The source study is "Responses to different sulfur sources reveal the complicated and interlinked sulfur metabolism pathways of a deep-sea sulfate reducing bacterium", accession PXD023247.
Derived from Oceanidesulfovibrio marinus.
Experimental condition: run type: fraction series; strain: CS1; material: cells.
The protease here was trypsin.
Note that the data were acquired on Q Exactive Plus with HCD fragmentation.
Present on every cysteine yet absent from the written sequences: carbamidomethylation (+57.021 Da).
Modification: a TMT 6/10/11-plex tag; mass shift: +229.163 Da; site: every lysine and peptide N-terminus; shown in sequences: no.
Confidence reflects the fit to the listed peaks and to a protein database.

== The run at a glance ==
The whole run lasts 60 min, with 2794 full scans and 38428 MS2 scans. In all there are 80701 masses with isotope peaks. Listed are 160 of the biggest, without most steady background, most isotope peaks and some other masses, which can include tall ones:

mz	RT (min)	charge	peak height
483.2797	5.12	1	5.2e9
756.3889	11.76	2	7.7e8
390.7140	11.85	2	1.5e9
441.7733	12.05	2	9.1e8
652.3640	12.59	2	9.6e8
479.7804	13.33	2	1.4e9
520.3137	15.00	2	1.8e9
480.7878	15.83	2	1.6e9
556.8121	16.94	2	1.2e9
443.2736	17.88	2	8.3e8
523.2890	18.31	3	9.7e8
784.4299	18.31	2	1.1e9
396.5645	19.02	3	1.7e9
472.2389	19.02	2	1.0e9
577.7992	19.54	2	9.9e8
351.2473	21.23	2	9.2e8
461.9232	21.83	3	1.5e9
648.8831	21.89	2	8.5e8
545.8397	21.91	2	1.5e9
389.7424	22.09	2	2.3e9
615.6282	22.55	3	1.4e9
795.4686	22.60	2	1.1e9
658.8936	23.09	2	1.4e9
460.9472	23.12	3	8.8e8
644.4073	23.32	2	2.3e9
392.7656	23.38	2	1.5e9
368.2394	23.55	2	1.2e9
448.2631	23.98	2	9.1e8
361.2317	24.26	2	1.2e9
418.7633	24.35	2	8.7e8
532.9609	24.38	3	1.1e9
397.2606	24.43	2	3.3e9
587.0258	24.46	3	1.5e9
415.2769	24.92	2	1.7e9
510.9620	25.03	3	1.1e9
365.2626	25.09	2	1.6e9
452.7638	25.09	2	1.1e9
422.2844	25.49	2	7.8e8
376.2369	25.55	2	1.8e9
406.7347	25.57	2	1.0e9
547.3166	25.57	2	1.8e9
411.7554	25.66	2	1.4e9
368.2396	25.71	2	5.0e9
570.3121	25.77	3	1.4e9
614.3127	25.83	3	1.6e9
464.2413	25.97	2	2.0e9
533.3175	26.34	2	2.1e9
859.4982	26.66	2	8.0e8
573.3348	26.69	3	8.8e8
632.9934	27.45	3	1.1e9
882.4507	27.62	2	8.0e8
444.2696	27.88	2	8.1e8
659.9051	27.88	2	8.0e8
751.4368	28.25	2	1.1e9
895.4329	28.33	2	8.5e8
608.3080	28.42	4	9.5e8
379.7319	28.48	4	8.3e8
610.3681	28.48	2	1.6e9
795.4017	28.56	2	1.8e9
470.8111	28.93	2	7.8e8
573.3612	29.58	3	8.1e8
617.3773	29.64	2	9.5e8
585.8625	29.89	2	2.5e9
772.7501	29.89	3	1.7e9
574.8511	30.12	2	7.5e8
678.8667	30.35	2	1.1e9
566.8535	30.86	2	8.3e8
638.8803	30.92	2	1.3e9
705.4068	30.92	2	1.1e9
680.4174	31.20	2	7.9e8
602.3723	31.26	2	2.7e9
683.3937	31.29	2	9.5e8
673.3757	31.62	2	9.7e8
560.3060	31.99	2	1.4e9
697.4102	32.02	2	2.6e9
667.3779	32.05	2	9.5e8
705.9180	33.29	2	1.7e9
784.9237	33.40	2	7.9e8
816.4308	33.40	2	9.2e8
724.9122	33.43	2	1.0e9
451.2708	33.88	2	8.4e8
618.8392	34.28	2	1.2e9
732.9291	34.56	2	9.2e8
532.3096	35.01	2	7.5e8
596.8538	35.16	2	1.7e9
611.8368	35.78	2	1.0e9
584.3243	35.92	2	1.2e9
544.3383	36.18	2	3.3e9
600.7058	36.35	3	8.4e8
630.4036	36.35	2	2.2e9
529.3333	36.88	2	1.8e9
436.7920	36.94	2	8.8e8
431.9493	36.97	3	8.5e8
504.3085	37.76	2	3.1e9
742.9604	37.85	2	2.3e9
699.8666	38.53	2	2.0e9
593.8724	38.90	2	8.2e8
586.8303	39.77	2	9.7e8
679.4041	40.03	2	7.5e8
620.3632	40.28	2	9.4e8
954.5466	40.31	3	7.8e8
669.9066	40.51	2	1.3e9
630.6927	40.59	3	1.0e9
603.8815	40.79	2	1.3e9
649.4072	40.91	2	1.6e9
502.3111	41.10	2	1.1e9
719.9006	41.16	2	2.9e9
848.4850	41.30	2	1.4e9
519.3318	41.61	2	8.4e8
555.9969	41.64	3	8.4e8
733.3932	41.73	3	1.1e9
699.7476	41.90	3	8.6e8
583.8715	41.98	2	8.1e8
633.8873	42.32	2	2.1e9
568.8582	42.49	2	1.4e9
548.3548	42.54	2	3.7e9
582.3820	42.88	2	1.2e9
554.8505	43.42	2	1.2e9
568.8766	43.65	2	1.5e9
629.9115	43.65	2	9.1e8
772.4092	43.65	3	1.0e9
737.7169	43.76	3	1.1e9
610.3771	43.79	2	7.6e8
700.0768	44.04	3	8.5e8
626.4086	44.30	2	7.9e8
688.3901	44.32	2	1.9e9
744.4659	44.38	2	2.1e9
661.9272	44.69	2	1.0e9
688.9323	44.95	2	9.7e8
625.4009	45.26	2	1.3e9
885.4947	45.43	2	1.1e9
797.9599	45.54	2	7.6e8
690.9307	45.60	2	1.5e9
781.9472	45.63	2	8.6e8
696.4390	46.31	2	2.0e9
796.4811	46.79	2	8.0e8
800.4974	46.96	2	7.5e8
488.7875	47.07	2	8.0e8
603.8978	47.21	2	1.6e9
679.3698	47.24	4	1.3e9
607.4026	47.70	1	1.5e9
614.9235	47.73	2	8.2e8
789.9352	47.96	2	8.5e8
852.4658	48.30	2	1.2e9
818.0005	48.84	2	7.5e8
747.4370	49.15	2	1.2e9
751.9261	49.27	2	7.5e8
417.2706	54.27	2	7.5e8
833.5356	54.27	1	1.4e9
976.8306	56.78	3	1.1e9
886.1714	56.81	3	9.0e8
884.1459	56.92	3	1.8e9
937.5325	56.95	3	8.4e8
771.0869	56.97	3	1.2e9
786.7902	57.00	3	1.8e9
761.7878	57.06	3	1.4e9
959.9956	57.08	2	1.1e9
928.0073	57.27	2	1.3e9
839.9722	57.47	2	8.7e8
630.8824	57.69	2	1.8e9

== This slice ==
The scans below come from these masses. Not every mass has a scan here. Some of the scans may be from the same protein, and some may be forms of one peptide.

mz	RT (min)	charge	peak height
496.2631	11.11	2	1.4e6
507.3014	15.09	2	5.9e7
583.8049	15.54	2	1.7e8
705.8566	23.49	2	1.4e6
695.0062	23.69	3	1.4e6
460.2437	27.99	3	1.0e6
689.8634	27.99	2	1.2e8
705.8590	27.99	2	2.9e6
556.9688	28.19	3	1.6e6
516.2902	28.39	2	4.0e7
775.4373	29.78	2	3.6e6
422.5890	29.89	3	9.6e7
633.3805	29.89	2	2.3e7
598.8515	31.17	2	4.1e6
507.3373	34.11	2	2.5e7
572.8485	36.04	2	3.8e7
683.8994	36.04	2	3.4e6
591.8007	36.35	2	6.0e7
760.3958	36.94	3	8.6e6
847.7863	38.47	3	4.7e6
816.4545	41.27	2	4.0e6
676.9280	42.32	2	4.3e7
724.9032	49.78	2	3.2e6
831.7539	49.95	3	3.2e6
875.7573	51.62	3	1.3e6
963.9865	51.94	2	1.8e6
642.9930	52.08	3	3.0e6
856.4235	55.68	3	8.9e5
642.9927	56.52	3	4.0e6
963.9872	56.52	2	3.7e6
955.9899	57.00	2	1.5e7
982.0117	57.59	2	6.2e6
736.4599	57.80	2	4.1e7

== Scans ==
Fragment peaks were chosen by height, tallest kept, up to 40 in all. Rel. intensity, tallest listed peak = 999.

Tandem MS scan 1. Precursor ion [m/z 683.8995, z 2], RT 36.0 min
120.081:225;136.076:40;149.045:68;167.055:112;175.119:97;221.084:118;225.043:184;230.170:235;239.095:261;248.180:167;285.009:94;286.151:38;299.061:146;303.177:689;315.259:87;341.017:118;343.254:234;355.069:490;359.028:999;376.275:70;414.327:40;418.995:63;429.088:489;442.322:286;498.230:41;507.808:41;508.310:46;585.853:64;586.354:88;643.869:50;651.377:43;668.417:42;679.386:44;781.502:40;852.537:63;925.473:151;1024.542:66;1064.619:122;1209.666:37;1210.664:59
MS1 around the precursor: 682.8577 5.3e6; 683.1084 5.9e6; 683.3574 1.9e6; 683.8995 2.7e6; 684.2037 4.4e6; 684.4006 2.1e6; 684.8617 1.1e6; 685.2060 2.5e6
ID: IVPELAPDQR
ID confidence: confident
From: 5-methyltetrahydropteroyltriglutamate--homocysteine methyltransferase (metE, A0ABX6NJU3)
Labelled peaks: y1 175.119, y2 303.177, y8 925.473, y9 1024.542, b1 343.254, b2 442.322, b4 668.417, b5 781.502, b6 852.537, b8 1064.619, y2-NH3 286.151, y4-NH3 498.230, a1 315.259, a2 414.327, whole tag 230.170

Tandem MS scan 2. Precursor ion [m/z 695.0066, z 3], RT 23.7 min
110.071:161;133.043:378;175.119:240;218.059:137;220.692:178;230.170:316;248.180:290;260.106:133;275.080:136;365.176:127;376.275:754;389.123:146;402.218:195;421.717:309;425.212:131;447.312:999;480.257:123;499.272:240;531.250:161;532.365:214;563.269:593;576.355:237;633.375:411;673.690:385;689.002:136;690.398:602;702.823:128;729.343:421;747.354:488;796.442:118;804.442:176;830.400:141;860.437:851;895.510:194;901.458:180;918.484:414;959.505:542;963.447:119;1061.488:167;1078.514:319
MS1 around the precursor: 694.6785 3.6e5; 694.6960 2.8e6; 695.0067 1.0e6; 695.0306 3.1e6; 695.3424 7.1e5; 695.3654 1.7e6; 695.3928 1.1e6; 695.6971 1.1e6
ID: no peptide assigned

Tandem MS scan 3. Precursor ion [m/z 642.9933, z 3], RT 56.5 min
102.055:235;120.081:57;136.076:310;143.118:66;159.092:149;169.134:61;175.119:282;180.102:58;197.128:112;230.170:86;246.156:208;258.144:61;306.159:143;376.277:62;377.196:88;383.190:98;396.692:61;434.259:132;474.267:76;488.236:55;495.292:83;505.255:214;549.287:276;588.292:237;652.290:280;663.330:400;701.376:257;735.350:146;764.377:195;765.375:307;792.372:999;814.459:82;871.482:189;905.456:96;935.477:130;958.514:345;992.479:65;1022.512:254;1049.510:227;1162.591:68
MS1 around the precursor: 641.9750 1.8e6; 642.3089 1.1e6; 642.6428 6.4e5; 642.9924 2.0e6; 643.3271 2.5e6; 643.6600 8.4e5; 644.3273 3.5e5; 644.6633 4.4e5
ID: GFDNELSGLLM(ox)QAMR
ID confidence: confident
From: NAD(P)/FAD-dependent oxidoreductase (E8L03_08890, A0ABX6NHF3)
Labelled peaks: y1 175.119, y2 306.159, y3 377.196, y4 505.255, y5 652.290, y6 765.375, y6²⁺ 383.190, y8 935.477, y9 1022.512, b2 434.259, b3 549.287, b4 663.330, b5 792.372, b6 905.456, b7 992.479, b8 1049.510, b9 1162.591, y5-CH4SO 588.292, y6-CH4SO 701.376, y7-CH4SO 814.459, y8-CH4SO 871.482, y9-CH4SO 958.514, a5 764.377, int LSG 258.144, immonium E 102.055, immonium F 120.081, whole tag 230.170

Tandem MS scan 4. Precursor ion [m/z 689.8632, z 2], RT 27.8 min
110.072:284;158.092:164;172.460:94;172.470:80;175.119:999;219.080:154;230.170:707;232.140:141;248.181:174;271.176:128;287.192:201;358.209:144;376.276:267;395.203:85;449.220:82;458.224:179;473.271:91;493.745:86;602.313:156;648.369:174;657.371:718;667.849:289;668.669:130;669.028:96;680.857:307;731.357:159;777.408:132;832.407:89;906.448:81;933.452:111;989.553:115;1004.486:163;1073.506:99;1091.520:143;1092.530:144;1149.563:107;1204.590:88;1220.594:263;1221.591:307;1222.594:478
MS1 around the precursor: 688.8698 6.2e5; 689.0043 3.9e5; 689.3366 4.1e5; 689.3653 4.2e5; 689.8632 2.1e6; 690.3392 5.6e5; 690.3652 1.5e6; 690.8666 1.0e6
ID: GWEETTASLR
ID confidence: confident
From: 5-methyltetrahydropteroyltriglutamate--homocysteine methyltransferase (metE, A0ABX6NJU3)
Labelled peaks: y1 175.119, y6 648.369, y7 777.408, y8 906.448, y9 1092.530, b1 287.192, b2 473.271, b3 602.313, b4 731.357, b5 832.407, b6 933.452, b7 1004.486, b8 1091.520, y1-NH3 158.092, y2-NH3 271.176, y3-NH3 358.209, b8-H2O 1073.506, precursor-H2O²⁺ 680.857, whole tag 230.170

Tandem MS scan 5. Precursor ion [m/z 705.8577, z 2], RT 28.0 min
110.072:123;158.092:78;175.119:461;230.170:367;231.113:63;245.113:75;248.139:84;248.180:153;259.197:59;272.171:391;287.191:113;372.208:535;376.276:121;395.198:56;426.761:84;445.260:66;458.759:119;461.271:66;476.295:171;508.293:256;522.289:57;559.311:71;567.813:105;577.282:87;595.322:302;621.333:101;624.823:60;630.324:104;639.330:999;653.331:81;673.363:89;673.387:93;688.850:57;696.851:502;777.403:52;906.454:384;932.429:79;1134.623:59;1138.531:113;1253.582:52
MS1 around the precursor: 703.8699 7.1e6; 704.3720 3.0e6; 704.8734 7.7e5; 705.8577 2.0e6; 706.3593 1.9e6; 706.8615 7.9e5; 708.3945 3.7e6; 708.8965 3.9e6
ID: GW(diox)EETTASLR
ID confidence: tentative
From: 5-methyltetrahydropteroyltriglutamate--homocysteine methyltransferase (metE, A0ABX6NJU3), if the peptide is right
Labelled peaks: y1 175.119, y7 777.403, y8 906.454, b1 287.191, y1-NH3 158.092, a1 259.197, precursor-H2O²⁺ 696.851, whole tag 230.170

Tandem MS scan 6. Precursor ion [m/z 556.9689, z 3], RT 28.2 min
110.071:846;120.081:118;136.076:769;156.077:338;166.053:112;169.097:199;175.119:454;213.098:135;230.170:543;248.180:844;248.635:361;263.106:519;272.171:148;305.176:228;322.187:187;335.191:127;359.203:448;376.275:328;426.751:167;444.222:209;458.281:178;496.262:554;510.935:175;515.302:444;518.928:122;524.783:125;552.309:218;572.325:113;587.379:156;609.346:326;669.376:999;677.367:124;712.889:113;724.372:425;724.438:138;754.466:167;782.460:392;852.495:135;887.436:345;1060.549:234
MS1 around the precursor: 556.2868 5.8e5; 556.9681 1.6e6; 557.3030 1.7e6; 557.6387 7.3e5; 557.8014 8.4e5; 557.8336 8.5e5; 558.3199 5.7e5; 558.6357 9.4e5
ID: EVGPGIYDIHSPR
ID confidence: confident
From: 5-methyltetrahydropteroyltriglutamate--homocysteine methyltransferase (metE, A0ABX6NJU3)
Labelled peaks: y1 175.119, y2 272.171, y3 359.203, y4 496.262, y4²⁺ 248.635, y5 609.346, y5²⁺ 305.176, y6 724.372, y7 887.436, y7²⁺ 444.222, b2 458.281, b3 515.302, b5 669.376, b6 782.460, b8 1060.549, a6 754.466, immonium H 110.071, immonium Y 136.076, whole tag 230.170

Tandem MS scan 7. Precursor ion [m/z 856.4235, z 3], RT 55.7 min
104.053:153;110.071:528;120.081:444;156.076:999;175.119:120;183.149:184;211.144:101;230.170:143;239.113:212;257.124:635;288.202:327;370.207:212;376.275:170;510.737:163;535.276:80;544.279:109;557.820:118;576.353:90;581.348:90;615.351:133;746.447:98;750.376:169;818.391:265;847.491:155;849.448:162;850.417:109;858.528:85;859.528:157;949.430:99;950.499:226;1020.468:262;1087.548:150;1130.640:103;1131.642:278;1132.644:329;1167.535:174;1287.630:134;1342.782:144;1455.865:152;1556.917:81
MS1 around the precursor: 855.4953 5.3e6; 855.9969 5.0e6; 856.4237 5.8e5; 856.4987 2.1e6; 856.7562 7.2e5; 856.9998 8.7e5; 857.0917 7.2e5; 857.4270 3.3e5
ID: ENMVDMAFIAEHTVGFEELR
ID confidence: confident
From: Molybdopterin oxidoreductase family protein (E8L03_08020, A0ABX6NGJ2)
Labelled peaks: y1 175.119, y2 288.202, y6 750.376, y7 849.448, y8 950.499, y9 1087.548, y9²⁺ 544.279, y11 1287.630, b5 818.391, b6 949.430, b7 1020.468, b8 1167.535, y9-H2O²⁺ 535.276, precursor-H2O³⁺ 850.417, int HT 239.113, immonium M 104.053, immonium H 110.071, immonium F 120.081, whole tag 230.170

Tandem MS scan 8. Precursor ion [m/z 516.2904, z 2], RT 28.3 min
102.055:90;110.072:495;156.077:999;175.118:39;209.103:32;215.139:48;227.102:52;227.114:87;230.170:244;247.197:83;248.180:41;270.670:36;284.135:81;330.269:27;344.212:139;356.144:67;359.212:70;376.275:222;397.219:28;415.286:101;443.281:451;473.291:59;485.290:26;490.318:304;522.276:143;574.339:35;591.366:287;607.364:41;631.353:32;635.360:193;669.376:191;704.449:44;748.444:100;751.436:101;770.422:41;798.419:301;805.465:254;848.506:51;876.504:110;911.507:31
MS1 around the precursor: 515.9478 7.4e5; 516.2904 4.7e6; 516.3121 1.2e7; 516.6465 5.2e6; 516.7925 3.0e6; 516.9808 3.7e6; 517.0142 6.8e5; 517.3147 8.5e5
ID: EYILGAH
ID confidence: confident
From: NAD(P)/FAD-dependent oxidoreductase (E8L03_08890, A0ABX6NHF3)
Labelled peaks: y1 156.077, y2 227.114, y3 284.135, y4 397.219, b1 359.212, b2 522.276, b3 635.360, b4 748.444, b5 805.465, b6 876.504, y2-H2O 209.103, a3 607.364, a6 848.506, immonium E 102.055, immonium H 110.072, whole tag 230.170

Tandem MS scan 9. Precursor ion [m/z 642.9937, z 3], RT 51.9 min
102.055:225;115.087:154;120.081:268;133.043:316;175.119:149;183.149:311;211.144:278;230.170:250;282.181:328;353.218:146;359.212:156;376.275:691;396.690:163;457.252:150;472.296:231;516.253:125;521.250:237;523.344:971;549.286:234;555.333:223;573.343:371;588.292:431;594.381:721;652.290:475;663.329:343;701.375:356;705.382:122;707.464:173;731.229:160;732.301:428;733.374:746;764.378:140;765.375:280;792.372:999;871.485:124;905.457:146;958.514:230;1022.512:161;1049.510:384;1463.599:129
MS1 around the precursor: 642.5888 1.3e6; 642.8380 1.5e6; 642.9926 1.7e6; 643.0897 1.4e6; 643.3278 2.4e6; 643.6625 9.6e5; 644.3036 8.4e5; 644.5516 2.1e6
Same precursor as scan 3, but 5 min earlier. A modification may sit on another residue here, which would move the fragments between the two sites. Recurring here: that scan's b4, b5, b6, b8, y1, y5, y6 and y9.
ID: GFDNELSGLLMQAM(ox)R
ID confidence: confident
From: NAD(P)/FAD-dependent oxidoreductase (E8L03_08890, A0ABX6NHF3)
Labelled peaks: y1 175.119, y4 521.250, y5 652.290, y6 765.375, y9 1022.512, b3 549.286, b4 663.329, b5 792.372, b6 905.457, b8 1049.510, y4-CH4SO 457.252, y5-CH4SO 588.292, y6-CH4SO 701.375, y8-CH4SO 871.485, y9-CH4SO 958.514, a5 764.378, immonium E 102.055, immonium F 120.081, whole tag 230.170

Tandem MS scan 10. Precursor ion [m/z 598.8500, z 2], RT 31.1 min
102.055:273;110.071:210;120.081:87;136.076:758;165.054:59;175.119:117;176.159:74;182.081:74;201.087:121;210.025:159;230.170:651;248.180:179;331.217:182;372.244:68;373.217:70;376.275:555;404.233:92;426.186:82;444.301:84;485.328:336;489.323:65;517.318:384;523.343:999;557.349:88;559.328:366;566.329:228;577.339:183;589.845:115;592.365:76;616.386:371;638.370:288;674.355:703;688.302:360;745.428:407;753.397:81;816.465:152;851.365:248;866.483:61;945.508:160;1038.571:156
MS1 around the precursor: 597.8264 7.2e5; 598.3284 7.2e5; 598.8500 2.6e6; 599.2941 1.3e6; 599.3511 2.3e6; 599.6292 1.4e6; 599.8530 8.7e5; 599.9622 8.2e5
ID: GFRM(diox)IRR
ID confidence: doubtful
From: Precorrin-2 C(20)-methyltransferase (cobI, A0ABX6NEV3), if the peptide is right
Labelled peaks: y1 175.119, y2 331.217, y3 444.301, b4 753.397, b5 866.483, precursor-H2O²⁺ 589.845, immonium F 120.081, whole tag 230.170

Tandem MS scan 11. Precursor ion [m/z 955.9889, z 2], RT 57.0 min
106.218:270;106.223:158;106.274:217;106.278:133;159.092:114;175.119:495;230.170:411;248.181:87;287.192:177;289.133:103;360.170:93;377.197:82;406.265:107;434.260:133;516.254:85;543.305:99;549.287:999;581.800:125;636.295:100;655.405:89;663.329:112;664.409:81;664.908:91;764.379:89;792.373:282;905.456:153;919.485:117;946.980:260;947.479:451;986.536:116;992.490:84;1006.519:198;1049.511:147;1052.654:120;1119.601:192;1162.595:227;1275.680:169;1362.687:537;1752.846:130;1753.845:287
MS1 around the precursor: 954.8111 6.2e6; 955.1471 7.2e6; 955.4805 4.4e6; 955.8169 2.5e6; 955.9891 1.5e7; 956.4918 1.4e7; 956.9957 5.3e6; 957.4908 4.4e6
Compared with scan 3, the neutral mass is about 15.99 Da lighter. Shared peaks include scan 3's b4, b5, b6, b7, b8, b9, y1 and y3. Shifted by that mass: scan 3's y5 to 636.295, y8 to 919.485, y9 to 1006.519.
ID: GFDNELSGLLMQAMR
ID confidence: confident
From: NAD(P)/FAD-dependent oxidoreductase (E8L03_08890, A0ABX6NHF3)
Labelled peaks: y1 175.119, y3 377.197, y5 636.295, y8 919.485, y9 1006.519, y10 1119.601, y12 1362.687, b1 287.192, b2 434.260, b3 549.287, b4 663.329, b5 792.373, b6 905.456, b7 992.490, b8 1049.511, b9 1162.595, b10 1275.680, y2-NH3 289.133, y3-NH3 360.170, a2 406.265, a5 764.379, precursor-H2O²⁺ 946.980, precursor-NH3²⁺ 947.479, whole tag 230.170

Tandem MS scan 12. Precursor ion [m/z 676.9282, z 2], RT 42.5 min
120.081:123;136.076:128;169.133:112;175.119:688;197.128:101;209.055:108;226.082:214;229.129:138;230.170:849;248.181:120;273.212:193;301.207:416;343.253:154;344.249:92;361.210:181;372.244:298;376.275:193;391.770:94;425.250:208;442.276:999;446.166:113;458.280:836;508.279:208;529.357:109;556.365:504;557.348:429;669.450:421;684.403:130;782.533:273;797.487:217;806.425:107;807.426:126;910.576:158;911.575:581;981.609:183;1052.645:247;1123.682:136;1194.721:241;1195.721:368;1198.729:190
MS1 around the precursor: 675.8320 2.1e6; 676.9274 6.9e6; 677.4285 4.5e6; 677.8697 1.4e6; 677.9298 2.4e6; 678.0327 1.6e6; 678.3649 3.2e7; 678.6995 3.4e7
ID: AAAIILEPVAR
ID confidence: confident
From: mannose-1-phosphate guanylyltransferase (E8L03_01180, A0ABX6NCU4)
Labelled peaks: y1 175.119, y4 442.276, y6 684.403, y7 797.487, y8 910.576, y9 981.609, y10 1052.645, b1 301.207, b2 372.244, b4 556.365, b5 669.450, b6 782.533, b7 911.575, y2-NH3 229.129, y4-NH3 425.250, a1 273.212, a2 344.249, int PV-CO 169.133, int PV 197.128, whole tag 230.170

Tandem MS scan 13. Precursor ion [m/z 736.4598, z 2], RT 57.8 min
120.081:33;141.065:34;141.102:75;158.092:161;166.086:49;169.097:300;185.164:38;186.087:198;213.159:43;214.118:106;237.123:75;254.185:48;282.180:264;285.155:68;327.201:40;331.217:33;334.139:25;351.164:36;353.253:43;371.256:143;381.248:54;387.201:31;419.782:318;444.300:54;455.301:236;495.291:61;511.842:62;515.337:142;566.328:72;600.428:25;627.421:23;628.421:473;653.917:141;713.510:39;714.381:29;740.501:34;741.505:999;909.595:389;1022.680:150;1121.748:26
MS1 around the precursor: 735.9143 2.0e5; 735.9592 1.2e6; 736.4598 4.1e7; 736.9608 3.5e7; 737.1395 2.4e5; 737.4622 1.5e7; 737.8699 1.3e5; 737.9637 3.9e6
ID: TIALLPALVNAF
ID confidence: confident
From: Molybdopterin oxidoreductase family protein (E8L03_08020, A0ABX6NGJ2)
Labelled peaks: y1 166.086, y2 237.123, y3 351.164, b1 331.217, b2 444.300, b3 515.337, b4 628.421, b5 741.505, b7 909.595, b8 1022.680, b9 1121.748, y3-NH3 334.139, y7-NH3 714.381, a4 600.428, a5 713.510, int PA-CO 141.102, int NA-CO 158.092, int PA 169.097, int LV-CO 185.164, int NA 186.087, int LV 213.159, int VN 214.118, int LPA 282.180, int VNA 285.155, int LVN 327.201, int PALV 381.248, int PALVN 495.291, int PALVNA 566.328, immonium F 120.081

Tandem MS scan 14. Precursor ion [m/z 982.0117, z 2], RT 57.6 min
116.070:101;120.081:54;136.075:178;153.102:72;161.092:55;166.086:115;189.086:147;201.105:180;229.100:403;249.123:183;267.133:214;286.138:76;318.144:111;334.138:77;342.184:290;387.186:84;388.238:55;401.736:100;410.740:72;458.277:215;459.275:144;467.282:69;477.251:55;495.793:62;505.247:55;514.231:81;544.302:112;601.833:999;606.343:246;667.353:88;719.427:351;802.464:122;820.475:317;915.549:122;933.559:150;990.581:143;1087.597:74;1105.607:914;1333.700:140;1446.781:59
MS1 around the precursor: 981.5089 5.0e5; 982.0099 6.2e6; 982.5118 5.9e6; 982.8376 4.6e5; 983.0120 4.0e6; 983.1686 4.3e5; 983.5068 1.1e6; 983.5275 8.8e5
ID: SAAFLTLGDPMLYSTF
ID confidence: confident
From: Precorrin-2 C(20)-methyltransferase (cobI, A0ABX6NEV3)
Labelled peaks: y1 166.086, y2 267.133, b2 388.238, b3 459.275, b4 606.343, b5 719.427, b6 820.475, b7 933.559, b8 990.581, b9 1105.607, b11 1333.700, b12 1446.781, y2-H2O 249.123, b6-H2O 802.464, b7-H2O 915.549, b9-H2O 1087.597, int ST-CO 161.092, int ST 189.086, int PM-CO 201.105, int PM 229.100, int LGD 286.138, int PML 342.184, int TLGD 387.186, int PMLY 505.247, immonium F 120.081, immonium Y 136.075

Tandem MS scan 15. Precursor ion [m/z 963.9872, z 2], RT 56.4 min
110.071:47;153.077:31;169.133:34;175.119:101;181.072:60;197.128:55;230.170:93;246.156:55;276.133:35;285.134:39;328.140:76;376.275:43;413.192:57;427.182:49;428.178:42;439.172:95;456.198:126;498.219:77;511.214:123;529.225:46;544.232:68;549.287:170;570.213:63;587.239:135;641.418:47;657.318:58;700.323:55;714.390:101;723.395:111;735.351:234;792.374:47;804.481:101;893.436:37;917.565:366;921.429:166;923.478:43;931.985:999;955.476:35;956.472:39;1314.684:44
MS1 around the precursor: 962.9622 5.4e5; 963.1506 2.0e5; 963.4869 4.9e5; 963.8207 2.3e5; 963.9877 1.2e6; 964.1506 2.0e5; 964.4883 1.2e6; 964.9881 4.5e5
ID: GFDNELSGLLM(ox)QAMR
ID confidence: doubtful
Alternatives: GFDNELSGLLMQAM(ox)R, doubtful
Localization is not certain.
From: NAD(P)/FAD-dependent oxidoreductase (E8L03_08890, A0ABX6NHF3), if the peptide is right
Labelled peaks (best match): y1 175.119, b3 549.287, b5 792.374, y12-CH4SO 1314.684, precursor-CH4SO²⁺ 931.985, precursor-NH3²⁺ 955.476, whole tag 230.170

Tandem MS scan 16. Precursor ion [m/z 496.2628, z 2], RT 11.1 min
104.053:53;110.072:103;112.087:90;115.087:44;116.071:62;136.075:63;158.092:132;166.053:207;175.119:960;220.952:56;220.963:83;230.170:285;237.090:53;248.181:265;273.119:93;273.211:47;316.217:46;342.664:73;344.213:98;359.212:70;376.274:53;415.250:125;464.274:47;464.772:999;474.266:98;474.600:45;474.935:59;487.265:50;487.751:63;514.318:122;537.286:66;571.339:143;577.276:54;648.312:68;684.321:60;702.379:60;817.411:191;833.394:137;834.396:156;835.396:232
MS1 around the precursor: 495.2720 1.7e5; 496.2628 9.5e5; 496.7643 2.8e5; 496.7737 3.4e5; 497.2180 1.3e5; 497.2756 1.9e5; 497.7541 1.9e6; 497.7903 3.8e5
ID: NAVGMDR
ID confidence: confident
From: 5-methyltetrahydropteroyltriglutamate--homocysteine methyltransferase (metE, A0ABX6NJU3)
Labelled peaks: y1 175.119, y5 577.276, y6 648.312, b1 344.213, b2 415.250, b3 514.318, b4 571.339, b5 702.379, b6 817.411, y1-NH3 158.092, y2-NH3 273.119, a1 316.217, precursor-NH3²⁺ 487.751, immonium M 104.053, immonium R-NH3 112.087, whole tag 230.170

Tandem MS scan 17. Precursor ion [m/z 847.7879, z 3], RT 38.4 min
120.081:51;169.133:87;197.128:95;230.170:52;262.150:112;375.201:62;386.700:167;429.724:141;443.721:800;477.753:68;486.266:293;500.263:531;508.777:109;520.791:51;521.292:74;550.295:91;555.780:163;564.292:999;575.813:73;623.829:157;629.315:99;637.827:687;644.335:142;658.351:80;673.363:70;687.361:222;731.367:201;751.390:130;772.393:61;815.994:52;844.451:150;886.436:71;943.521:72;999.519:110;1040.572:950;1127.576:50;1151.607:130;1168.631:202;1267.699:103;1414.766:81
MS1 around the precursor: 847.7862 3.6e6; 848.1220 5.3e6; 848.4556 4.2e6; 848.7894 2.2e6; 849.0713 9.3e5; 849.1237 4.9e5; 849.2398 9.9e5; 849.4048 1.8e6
ID: AYGHNNIQFVQPVISPVGESR
ID confidence: confident
From: Molybdopterin oxidoreductase family protein (E8L03_08020, A0ABX6NGJ2)
Labelled peaks: y2 262.150, y6 644.335, y7 731.367, y8 844.451, y9 943.521, y10 1040.572, y10²⁺ 520.791, y11 1168.631, y12 1267.699, y13 1414.766, b3 521.292, b4 658.351, b5 772.393, b5²⁺ 386.700, b6 886.436, b6²⁺ 443.721, b7 999.519, b7²⁺ 500.263, b8 1127.576, b8²⁺ 564.292, b9²⁺ 637.827, b10²⁺ 687.361, b11²⁺ 751.390, y11-NH3 1151.607, y11-H2O²⁺ 575.813, b8-NH3²⁺ 555.780, b9-NH3²⁺ 629.315, int PV-CO 169.133, int PV 197.128, int QFV 375.201, immonium F 120.081, whole tag 230.170

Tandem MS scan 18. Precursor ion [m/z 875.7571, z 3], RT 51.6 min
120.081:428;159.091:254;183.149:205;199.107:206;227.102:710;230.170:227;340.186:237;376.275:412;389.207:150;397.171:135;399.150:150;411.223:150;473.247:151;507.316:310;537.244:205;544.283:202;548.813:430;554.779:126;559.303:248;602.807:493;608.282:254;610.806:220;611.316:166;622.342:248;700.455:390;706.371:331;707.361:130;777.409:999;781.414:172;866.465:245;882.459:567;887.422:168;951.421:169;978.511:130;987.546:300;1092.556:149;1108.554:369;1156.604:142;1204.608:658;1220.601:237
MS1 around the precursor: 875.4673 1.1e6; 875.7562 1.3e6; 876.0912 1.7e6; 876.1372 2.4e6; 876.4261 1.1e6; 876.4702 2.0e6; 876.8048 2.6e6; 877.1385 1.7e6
ID: GSGQFAPISWDDALDEVASQM(ox)R
ID confidence: fairly confident
From: Molybdopterin oxidoreductase family protein (E8L03_08020, A0ABX6NGJ2)
Labelled peaks: y4 537.244, y5 608.282, y8 951.421, b4 559.303, b5 706.371, b6 777.409, b8 987.546, y4-CH4SO 473.247, y5-CH4SO 544.283, y8-CH4SO 887.422, immonium F 120.081, immonium W 159.091, whole tag 230.170

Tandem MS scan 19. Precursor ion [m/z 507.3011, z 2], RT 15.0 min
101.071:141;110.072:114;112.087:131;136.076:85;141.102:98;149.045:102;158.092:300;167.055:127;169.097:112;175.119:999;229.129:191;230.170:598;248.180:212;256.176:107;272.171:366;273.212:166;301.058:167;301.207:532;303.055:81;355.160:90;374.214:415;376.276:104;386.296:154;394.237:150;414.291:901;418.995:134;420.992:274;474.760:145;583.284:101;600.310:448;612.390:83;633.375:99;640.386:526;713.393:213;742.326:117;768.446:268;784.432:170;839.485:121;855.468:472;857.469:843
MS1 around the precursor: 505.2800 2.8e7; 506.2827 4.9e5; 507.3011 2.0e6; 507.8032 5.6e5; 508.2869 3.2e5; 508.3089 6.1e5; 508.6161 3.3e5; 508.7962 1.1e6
ID: ALPEQAR
ID confidence: confident
From: 5-methyltetrahydropteroyltriglutamate--homocysteine methyltransferase (metE, A0ABX6NJU3)
Labelled peaks: y1 175.119, y3 374.214, y5 600.310, y6 713.393, b1 301.207, b2 414.291, b4 640.386, b5 768.446, b6 839.485, y1-NH3 158.092, y2-NH3 229.129, y5-NH3 583.284, a1 273.212, a2 386.296, a4 612.390, int PEQ 355.160, immonium Q 101.071, immonium R-NH3 112.087, whole tag 230.170

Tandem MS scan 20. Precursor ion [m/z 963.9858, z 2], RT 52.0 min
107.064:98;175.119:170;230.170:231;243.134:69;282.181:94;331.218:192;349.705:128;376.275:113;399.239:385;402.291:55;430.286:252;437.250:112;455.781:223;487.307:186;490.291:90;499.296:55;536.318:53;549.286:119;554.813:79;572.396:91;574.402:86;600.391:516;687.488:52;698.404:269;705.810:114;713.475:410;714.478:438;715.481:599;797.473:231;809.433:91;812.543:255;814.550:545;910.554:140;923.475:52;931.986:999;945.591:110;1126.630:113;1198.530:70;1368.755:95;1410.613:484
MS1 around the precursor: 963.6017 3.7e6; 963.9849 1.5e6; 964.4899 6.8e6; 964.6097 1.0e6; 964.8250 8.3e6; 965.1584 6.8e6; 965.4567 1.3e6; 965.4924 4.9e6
ID: GFDNELSGLLM(ox)QAMR
ID confidence: doubtful
Alternatives: GFDNELSGLLMQAM(ox)R, doubtful
Localization is not certain.
From: NAD(P)/FAD-dependent oxidoreductase (E8L03_08890, A0ABX6NHF3), if the peptide is right
Labelled peaks (best match): y1 175.119, b3 549.286, precursor-CH4SO²⁺ 931.986, whole tag 230.170
Likely also present: SPQGVVLSEIEIPDCNDCIVYVR [z=3] - y3 437.250, y4 536.318, b5 698.404, b6 797.473, y6 809.433, b7 910.554, b9 1126.630, y9 1198.530, b11 1368.755, y11 1410.613

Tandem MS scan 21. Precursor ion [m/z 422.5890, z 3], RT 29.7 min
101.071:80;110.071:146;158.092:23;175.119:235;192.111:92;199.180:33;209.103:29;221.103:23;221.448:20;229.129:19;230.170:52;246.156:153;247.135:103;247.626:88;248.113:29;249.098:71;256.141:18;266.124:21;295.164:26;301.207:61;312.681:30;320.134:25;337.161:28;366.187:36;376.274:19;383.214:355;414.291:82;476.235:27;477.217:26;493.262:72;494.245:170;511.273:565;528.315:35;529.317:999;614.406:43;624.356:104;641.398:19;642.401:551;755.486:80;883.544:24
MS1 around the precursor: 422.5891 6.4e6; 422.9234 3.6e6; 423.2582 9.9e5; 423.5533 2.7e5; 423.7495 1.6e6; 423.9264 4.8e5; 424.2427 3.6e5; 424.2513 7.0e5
ID: ALDLIQHAR
ID confidence: confident
From: 5-methyltetrahydropteroyltriglutamate--homocysteine methyltransferase (metE, A0ABX6NJU3)
Labelled peaks: y1 175.119, y2 246.156, y3 383.214, y3²⁺ 192.111, y4 511.273, y4²⁺ 256.141, y5 624.356, y5²⁺ 312.681, b1 301.207, b2 414.291, b3 529.317, b4 642.401, b5 755.486, b6 883.544, y1-NH3 158.092, y2-NH3 229.129, y3-NH3 366.187, y4-H2O 493.262, y4-NH3 494.245, y4-NH3²⁺ 247.626, a4 614.406, int HA 209.103, int QH 266.124, int QHA 337.161, immonium Q 101.071, immonium H 110.071, whole tag 230.170

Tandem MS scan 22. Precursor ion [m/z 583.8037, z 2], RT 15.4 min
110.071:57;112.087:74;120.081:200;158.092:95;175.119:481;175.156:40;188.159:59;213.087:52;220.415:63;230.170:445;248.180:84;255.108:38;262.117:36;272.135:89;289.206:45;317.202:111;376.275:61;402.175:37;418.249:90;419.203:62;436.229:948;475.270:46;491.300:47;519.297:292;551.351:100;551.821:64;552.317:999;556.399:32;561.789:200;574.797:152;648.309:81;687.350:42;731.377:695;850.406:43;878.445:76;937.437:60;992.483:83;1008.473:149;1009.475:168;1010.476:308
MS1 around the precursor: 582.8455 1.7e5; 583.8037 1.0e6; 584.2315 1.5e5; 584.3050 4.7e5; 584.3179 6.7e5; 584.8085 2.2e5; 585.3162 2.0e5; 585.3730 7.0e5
ID: STTPDFNR
ID confidence: confident
From: 5-methyltetrahydropteroyltriglutamate--homocysteine methyltransferase (metE, A0ABX6NJU3)
Labelled peaks: y1 175.119, y3 436.229, y5 648.309, y7 850.406, b1 317.202, b2 418.249, b3 519.297, b5 731.377, b6 878.445, b7 992.483, y1-NH3 158.092, y2-NH3 272.135, y3-NH3 419.203, a1 289.206, a3 491.300, precursor-H2O²⁺ 574.797, int PD 213.087, int FN 262.117, immonium R-NH3 112.087, immonium F 120.081, whole tag 230.170

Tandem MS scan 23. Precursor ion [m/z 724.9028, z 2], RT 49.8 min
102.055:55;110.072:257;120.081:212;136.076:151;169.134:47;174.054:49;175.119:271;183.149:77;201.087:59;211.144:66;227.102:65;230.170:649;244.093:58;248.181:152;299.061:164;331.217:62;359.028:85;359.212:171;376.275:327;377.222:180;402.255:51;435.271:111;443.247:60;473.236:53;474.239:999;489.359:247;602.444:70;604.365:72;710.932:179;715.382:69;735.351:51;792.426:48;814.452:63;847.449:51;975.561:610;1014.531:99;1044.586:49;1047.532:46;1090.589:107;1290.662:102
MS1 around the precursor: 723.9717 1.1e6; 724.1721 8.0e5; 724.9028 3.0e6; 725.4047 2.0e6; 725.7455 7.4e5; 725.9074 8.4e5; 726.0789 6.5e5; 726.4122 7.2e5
ID: EN(deam)AAVVAEFLR
ID confidence: confident
From: Precorrin-2 C(20)-methyltransferase (cobI, A0ABX6NEV3)
Labelled peaks: y1 175.119, y3 435.271, y9 975.561, y10 1090.589, b1 359.212, b2 474.239, b5 715.382, b6 814.452, b8 1014.531, a1 331.217, int AE 201.087, immonium E 102.055, immonium F 120.081, whole tag 230.170

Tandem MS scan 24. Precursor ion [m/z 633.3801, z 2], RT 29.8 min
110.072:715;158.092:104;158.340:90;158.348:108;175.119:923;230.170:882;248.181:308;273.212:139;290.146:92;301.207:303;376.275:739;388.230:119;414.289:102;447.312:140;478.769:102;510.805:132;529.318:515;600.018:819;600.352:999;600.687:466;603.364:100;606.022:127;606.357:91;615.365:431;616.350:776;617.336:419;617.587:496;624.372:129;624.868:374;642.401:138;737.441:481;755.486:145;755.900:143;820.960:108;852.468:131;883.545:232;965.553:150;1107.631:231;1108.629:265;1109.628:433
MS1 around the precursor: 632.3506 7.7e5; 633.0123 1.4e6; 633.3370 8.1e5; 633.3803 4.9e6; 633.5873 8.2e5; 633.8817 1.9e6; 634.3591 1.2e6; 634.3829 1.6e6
Same neutral mass as scan 21, at another charge and at about the same time. Recurring here: that scan's b1, b2, b3, b4, b5, b6 and y1.
ID: ALDLIQHAR
ID confidence: confident
From: 5-methyltetrahydropteroyltriglutamate--homocysteine methyltransferase (metE, A0ABX6NJU3)
Labelled peaks: y1 175.119, y6 737.441, y7 852.468, y8 965.553, b1 301.207, b2 414.289, b3 529.318, b4 642.401, b5 755.486, b6 883.545, b7²⁺ 510.805, y1-NH3 158.092, a1 273.212, precursor-H2O²⁺ 624.372, precursor-NH3²⁺ 624.868, immonium H 110.072, whole tag 230.170

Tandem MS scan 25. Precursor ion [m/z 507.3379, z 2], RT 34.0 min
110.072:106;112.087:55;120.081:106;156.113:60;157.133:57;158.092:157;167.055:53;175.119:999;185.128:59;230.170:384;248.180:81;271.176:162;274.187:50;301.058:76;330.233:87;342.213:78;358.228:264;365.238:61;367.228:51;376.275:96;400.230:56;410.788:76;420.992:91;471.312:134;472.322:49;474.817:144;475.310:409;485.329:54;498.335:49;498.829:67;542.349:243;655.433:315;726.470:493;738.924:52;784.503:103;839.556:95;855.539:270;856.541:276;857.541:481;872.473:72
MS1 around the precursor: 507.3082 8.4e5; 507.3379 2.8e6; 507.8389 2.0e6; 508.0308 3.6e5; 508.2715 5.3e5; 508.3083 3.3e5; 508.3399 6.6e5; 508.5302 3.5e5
ID: QIALAIR
ID confidence: confident
From: 5-methyltetrahydropteroyltriglutamate--homocysteine methyltransferase (metE, A0ABX6NJU3)
Labelled peaks: y1 175.119, y4 472.322, b1 358.228, b2 471.312, b3 542.349, b4 655.433, b5 726.470, b6 839.556, y1-NH3 158.092, y2-NH3 271.176, y3-NH3 342.213, a1 330.233, precursor-H2O²⁺ 498.335, int IA-CO 157.133, int IA 185.128, immonium R-NH3 112.087, whole tag 230.170

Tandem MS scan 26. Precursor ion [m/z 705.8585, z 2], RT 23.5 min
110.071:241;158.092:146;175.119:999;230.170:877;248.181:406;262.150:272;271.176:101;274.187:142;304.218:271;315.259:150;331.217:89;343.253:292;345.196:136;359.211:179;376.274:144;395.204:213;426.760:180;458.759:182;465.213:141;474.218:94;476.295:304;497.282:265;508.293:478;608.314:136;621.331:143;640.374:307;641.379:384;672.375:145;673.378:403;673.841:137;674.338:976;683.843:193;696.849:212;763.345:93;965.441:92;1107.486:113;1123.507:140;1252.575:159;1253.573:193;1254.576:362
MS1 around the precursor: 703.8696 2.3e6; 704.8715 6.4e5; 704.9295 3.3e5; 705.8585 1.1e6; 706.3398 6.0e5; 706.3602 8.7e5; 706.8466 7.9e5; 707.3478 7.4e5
ID: GW(diox)EETTASLR
ID confidence: tentative
From: 5-methyltetrahydropteroyltriglutamate--homocysteine methyltransferase (metE, A0ABX6NJU3), if the peptide is right
Labelled peaks: y1 175.119, b4 763.345, b6 965.441, b8 1123.507, y1-NH3 158.092, y2-NH3 271.176, y9-NH3 1107.486, precursor-H2O²⁺ 696.849, whole tag 230.170

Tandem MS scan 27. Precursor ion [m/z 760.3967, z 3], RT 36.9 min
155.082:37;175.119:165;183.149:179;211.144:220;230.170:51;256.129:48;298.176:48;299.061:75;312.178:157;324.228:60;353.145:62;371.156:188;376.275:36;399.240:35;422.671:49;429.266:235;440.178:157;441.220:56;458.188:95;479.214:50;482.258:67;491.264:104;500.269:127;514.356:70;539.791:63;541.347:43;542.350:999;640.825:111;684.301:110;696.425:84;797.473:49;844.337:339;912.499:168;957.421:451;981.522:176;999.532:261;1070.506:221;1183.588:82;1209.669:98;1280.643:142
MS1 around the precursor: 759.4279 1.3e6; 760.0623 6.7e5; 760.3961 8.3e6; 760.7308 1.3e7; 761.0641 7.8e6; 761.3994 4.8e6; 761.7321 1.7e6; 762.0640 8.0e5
ID: AGALPGTDSPLILCNEEHR
ID confidence: confident
From: mannose-1-phosphate guanylyltransferase (E8L03_01180, A0ABX6NCU4)
Labelled peaks: y1 175.119, y2 312.178, y3 441.220, y5 684.301, y6 844.337, y6²⁺ 422.671, y7 957.421, y7²⁺ 479.214, y8 1070.506, y9 1183.588, y10 1280.643, y10²⁺ 640.825, b3 429.266, b4 542.350, b6 696.425, b7 797.473, b8 912.499, b9 999.532, b11 1209.669, b9-H2O 981.522, a4 514.356, int PG 155.082, int LP-CO 183.149, int LP 211.144, int PGT 256.129, int SPL 298.176, int PLI 324.228, int PGTD 371.156, int PGTDS 458.188, whole tag 230.170

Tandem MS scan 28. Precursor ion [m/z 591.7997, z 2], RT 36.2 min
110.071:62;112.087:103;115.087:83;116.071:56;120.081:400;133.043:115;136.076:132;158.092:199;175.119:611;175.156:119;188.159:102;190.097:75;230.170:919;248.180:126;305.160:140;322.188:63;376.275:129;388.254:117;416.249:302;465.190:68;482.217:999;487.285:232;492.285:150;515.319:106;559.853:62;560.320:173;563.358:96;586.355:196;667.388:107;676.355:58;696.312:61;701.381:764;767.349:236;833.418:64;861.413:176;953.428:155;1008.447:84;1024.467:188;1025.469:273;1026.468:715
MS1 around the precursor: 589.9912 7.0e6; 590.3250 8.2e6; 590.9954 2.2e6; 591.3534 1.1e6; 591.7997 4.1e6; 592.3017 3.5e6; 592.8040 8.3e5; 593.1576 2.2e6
ID: WAVDCFR
ID confidence: confident
From: 5-methyltetrahydropteroyltriglutamate--homocysteine methyltransferase (metE, A0ABX6NJU3)
Labelled peaks: y1 175.119, y2 322.188, y3 482.217, y5 696.312, y6 767.349, b1 416.249, b2 487.285, b3 586.355, b4 701.381, b5 861.413, y1-NH3 158.092, y2-NH3 305.160, y3-NH3 465.190, a1 388.254, a5 833.418, immonium R-NH3 112.087, immonium F 120.081, immonium C(cam) 133.043, whole tag 230.170

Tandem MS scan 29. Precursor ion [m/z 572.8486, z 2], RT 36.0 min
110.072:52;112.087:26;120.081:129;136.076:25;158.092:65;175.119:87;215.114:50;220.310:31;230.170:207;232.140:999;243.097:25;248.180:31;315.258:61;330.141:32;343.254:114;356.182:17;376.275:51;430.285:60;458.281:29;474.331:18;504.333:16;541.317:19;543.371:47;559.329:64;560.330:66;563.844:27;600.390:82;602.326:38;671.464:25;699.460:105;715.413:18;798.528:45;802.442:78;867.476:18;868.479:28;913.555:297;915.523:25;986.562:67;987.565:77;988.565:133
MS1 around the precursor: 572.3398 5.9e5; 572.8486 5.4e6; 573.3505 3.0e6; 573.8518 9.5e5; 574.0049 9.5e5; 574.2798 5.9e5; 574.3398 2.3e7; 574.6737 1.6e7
ID: LSLGVVDGR
ID confidence: confident
From: 5-methyltetrahydropteroyltriglutamate--homocysteine methyltransferase (metE, A0ABX6NJU3)
Labelled peaks: y1 175.119, y2 232.140, y6 602.326, y7 715.413, y8 802.442, b1 343.254, b2 430.285, b3 543.371, b4 600.390, b5 699.460, b6 798.528, b7 913.555, y1-NH3 158.092, y2-NH3 215.114, y3-NH3 330.141, a1 315.258, a5 671.464, precursor-H2O²⁺ 563.844, immonium R-NH3 112.087, whole tag 230.170

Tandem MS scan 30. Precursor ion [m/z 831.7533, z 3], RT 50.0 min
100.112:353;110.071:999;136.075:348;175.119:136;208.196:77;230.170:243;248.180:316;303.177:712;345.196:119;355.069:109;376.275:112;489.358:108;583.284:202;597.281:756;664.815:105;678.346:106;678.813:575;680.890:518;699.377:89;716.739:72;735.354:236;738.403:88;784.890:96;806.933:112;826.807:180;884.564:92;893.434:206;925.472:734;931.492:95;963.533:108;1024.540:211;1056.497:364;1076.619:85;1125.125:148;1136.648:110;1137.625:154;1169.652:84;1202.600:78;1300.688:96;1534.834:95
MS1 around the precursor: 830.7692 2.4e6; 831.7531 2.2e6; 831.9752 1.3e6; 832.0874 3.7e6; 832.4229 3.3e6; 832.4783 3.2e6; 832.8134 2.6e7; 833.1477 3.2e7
Compared with scan 1, this peptide measures about 1126.45 Da heavier. Shared peaks include scan 1's y1, y2, y8 and y9.
ID: WFDTNYHYIVPELAPDQR
ID confidence: confident
From: 5-methyltetrahydropteroyltriglutamate--homocysteine methyltransferase (metE, A0ABX6NJU3)
Labelled peaks: y1 175.119, y2 303.177, y6 699.377, y8 925.472, y9 1024.540, y10 1137.625, y11 1300.688, b3 678.346, b5 893.434, b6 1056.497, b7²⁺ 597.281, b8²⁺ 678.813, b9²⁺ 735.354, b10²⁺ 784.890, immonium H 110.071, immonium Y 136.075, whole tag 230.170

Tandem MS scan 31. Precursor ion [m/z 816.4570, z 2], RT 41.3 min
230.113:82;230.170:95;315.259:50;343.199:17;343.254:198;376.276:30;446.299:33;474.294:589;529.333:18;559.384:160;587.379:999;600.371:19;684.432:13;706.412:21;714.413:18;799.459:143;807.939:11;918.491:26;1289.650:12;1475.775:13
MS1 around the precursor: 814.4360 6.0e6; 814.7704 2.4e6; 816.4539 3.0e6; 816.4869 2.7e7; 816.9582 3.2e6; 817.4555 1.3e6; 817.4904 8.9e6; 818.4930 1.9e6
ID: LWANPDCGLK
ID confidence: confident
From: 5-methyltetrahydropteroyltriglutamate--homocysteine methyltransferase (metE, A0ABX6NJU3)
Labelled peaks: y1 376.276, y4 706.412, y6 918.491, y9 1289.650, b1 343.254, b2 529.333, b3 600.371, b4 714.413, a1 315.259, precursor-NH3²⁺ 807.939, whole tag 230.170

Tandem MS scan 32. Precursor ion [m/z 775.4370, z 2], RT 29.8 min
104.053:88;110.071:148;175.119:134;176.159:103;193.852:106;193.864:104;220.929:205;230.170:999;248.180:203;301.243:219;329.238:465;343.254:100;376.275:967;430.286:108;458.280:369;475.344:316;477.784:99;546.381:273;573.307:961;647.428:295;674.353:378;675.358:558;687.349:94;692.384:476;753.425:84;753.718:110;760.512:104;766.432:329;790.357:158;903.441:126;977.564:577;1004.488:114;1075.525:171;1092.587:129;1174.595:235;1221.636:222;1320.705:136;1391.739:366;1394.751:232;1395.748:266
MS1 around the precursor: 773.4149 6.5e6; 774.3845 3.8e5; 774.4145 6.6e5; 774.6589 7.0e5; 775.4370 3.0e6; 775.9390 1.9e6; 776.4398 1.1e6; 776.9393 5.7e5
ID: VEDGCITAVK
ID confidence: confident
From: Molybdopterin oxidoreductase family protein (E8L03_08020, A0ABX6NGJ2)
Labelled peaks: y1 376.275, y2 475.344, y3 546.381, y4 647.428, y5 760.512, y7 977.564, y8 1092.587, y9 1221.636, b1 329.238, b2 458.280, b3 573.307, b5 790.357, b6 903.441, b7 1004.488, b8 1075.525, b9 1174.595, a1 301.243, a2 430.286, precursor-H2O²⁺ 766.432, whole tag 230.170

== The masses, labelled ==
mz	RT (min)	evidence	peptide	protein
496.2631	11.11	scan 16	NAVGMDR	metE
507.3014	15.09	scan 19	ALPEQAR	metE
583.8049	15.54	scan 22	STTPDFNR	metE
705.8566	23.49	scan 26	GW(diox)EETTASLR (only a guess)	metE, if the peptide is right
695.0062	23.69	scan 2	unknown	-
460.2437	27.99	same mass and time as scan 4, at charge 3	GWEETTASLR	metE
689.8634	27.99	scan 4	GWEETTASLR	metE
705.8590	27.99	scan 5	GW(diox)EETTASLR (only a guess)	metE, if the peptide is right
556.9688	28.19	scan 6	EVGPGIYDIHSPR	metE
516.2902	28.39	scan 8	EYILGAH	NAD(P)/FAD-dependent oxidoreductase (A0ABX6NHF3)
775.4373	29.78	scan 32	VEDGCITAVK	Molybdopterin oxidoreductase family protein (A0ABX6NGJ2)
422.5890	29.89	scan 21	ALDLIQHAR	metE
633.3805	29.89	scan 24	ALDLIQHAR	metE
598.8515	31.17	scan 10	GFRM(diox)IRR (only a guess)	cobI, if the peptide is right
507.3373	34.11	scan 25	QIALAIR	metE
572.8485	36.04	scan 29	LSLGVVDGR	metE
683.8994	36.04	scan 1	IVPELAPDQR	metE
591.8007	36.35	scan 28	WAVDCFR	metE
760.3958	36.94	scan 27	AGALPGTDSPLILCNEEHR	mannose-1-phosphate guanylyltransferase (A0ABX6NCU4)
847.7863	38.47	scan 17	AYGHNNIQFVQPVISPVGESR	Molybdopterin oxidoreductase family protein (A0ABX6NGJ2)
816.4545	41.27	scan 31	LWANPDCGLK	metE
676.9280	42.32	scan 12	AAAIILEPVAR	mannose-1-phosphate guanylyltransferase (A0ABX6NCU4)
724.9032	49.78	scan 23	EN(deam)AAVVAEFLR	cobI
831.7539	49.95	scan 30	WFDTNYHYIVPELAPDQR	metE
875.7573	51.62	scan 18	GSGQFAPISWDDALDEVASQM(ox)R	Molybdopterin oxidoreductase family protein (A0ABX6NGJ2)
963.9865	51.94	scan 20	GFDNELSGLLM(ox)QAMR (only a guess)	NAD(P)/FAD-dependent oxidoreductase (A0ABX6NHF3), if the peptide is right
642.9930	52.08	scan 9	GFDNELSGLLMQAM(ox)R	NAD(P)/FAD-dependent oxidoreductase (A0ABX6NHF3)
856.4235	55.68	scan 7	ENMVDMAFIAEHTVGFEELR	Molybdopterin oxidoreductase family protein (A0ABX6NGJ2)
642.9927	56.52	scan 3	GFDNELSGLLM(ox)QAMR	NAD(P)/FAD-dependent oxidoreductase (A0ABX6NHF3)
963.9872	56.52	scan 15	GFDNELSGLLM(ox)QAMR (only a guess)	NAD(P)/FAD-dependent oxidoreductase (A0ABX6NHF3), if the peptide is right
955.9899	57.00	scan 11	GFDNELSGLLMQAMR	NAD(P)/FAD-dependent oxidoreductase (A0ABX6NHF3)
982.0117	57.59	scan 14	SAAFLTLGDPMLYSTF	cobI
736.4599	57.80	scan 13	TIALLPALVNAF	Molybdopterin oxidoreductase family protein (A0ABX6NGJ2)

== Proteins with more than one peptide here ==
- Scans 1, 4, 6, 16, 19, 21, 22, 24, 25, 28, 29, 30 and 31: 12 peptides of 5-methyltetrahydropteroyltriglutamate--homocysteine methyltransferase (metE, A0ABX6NJU3). These scans cover residues 112-129, 167-174, 275-290, 300-315, 582-588, 626-632, 691-703, 726-735 and 738-747 of its 762 residues. Scans 5 and 26 may belong here too.
- Scans 3, 8, 9 and 11: 2 peptides of NAD(P)/FAD-dependent oxidoreductase (E8L03_08890, A0ABX6NHF3). These scans cover residues 228-242 and 423-429 of its 475 residues. Scans 15 and 20 may belong here too.
- Scans 7, 13, 17, 18 and 32: 5 peptides of Molybdopterin oxidoreductase family protein (E8L03_08020, A0ABX6NGJ2). These scans cover residues 21-30, 70-91, 232-251, 306-317 and 431-451 of its 673 residues.
- Scans 12 and 27: 2 peptides of mannose-1-phosphate guanylyltransferase (E8L03_01180, A0ABX6NCU4). These scans cover residues 44-62 and 76-86 of its 478 residues.
- Scans 14 and 23: 2 peptides of Precorrin-2 C(20)-methyltransferase (cobI, A0ABX6NEV3). These scans cover residues 80-90 and 94-109 of its 236 residues. Scan 10 may belong here too.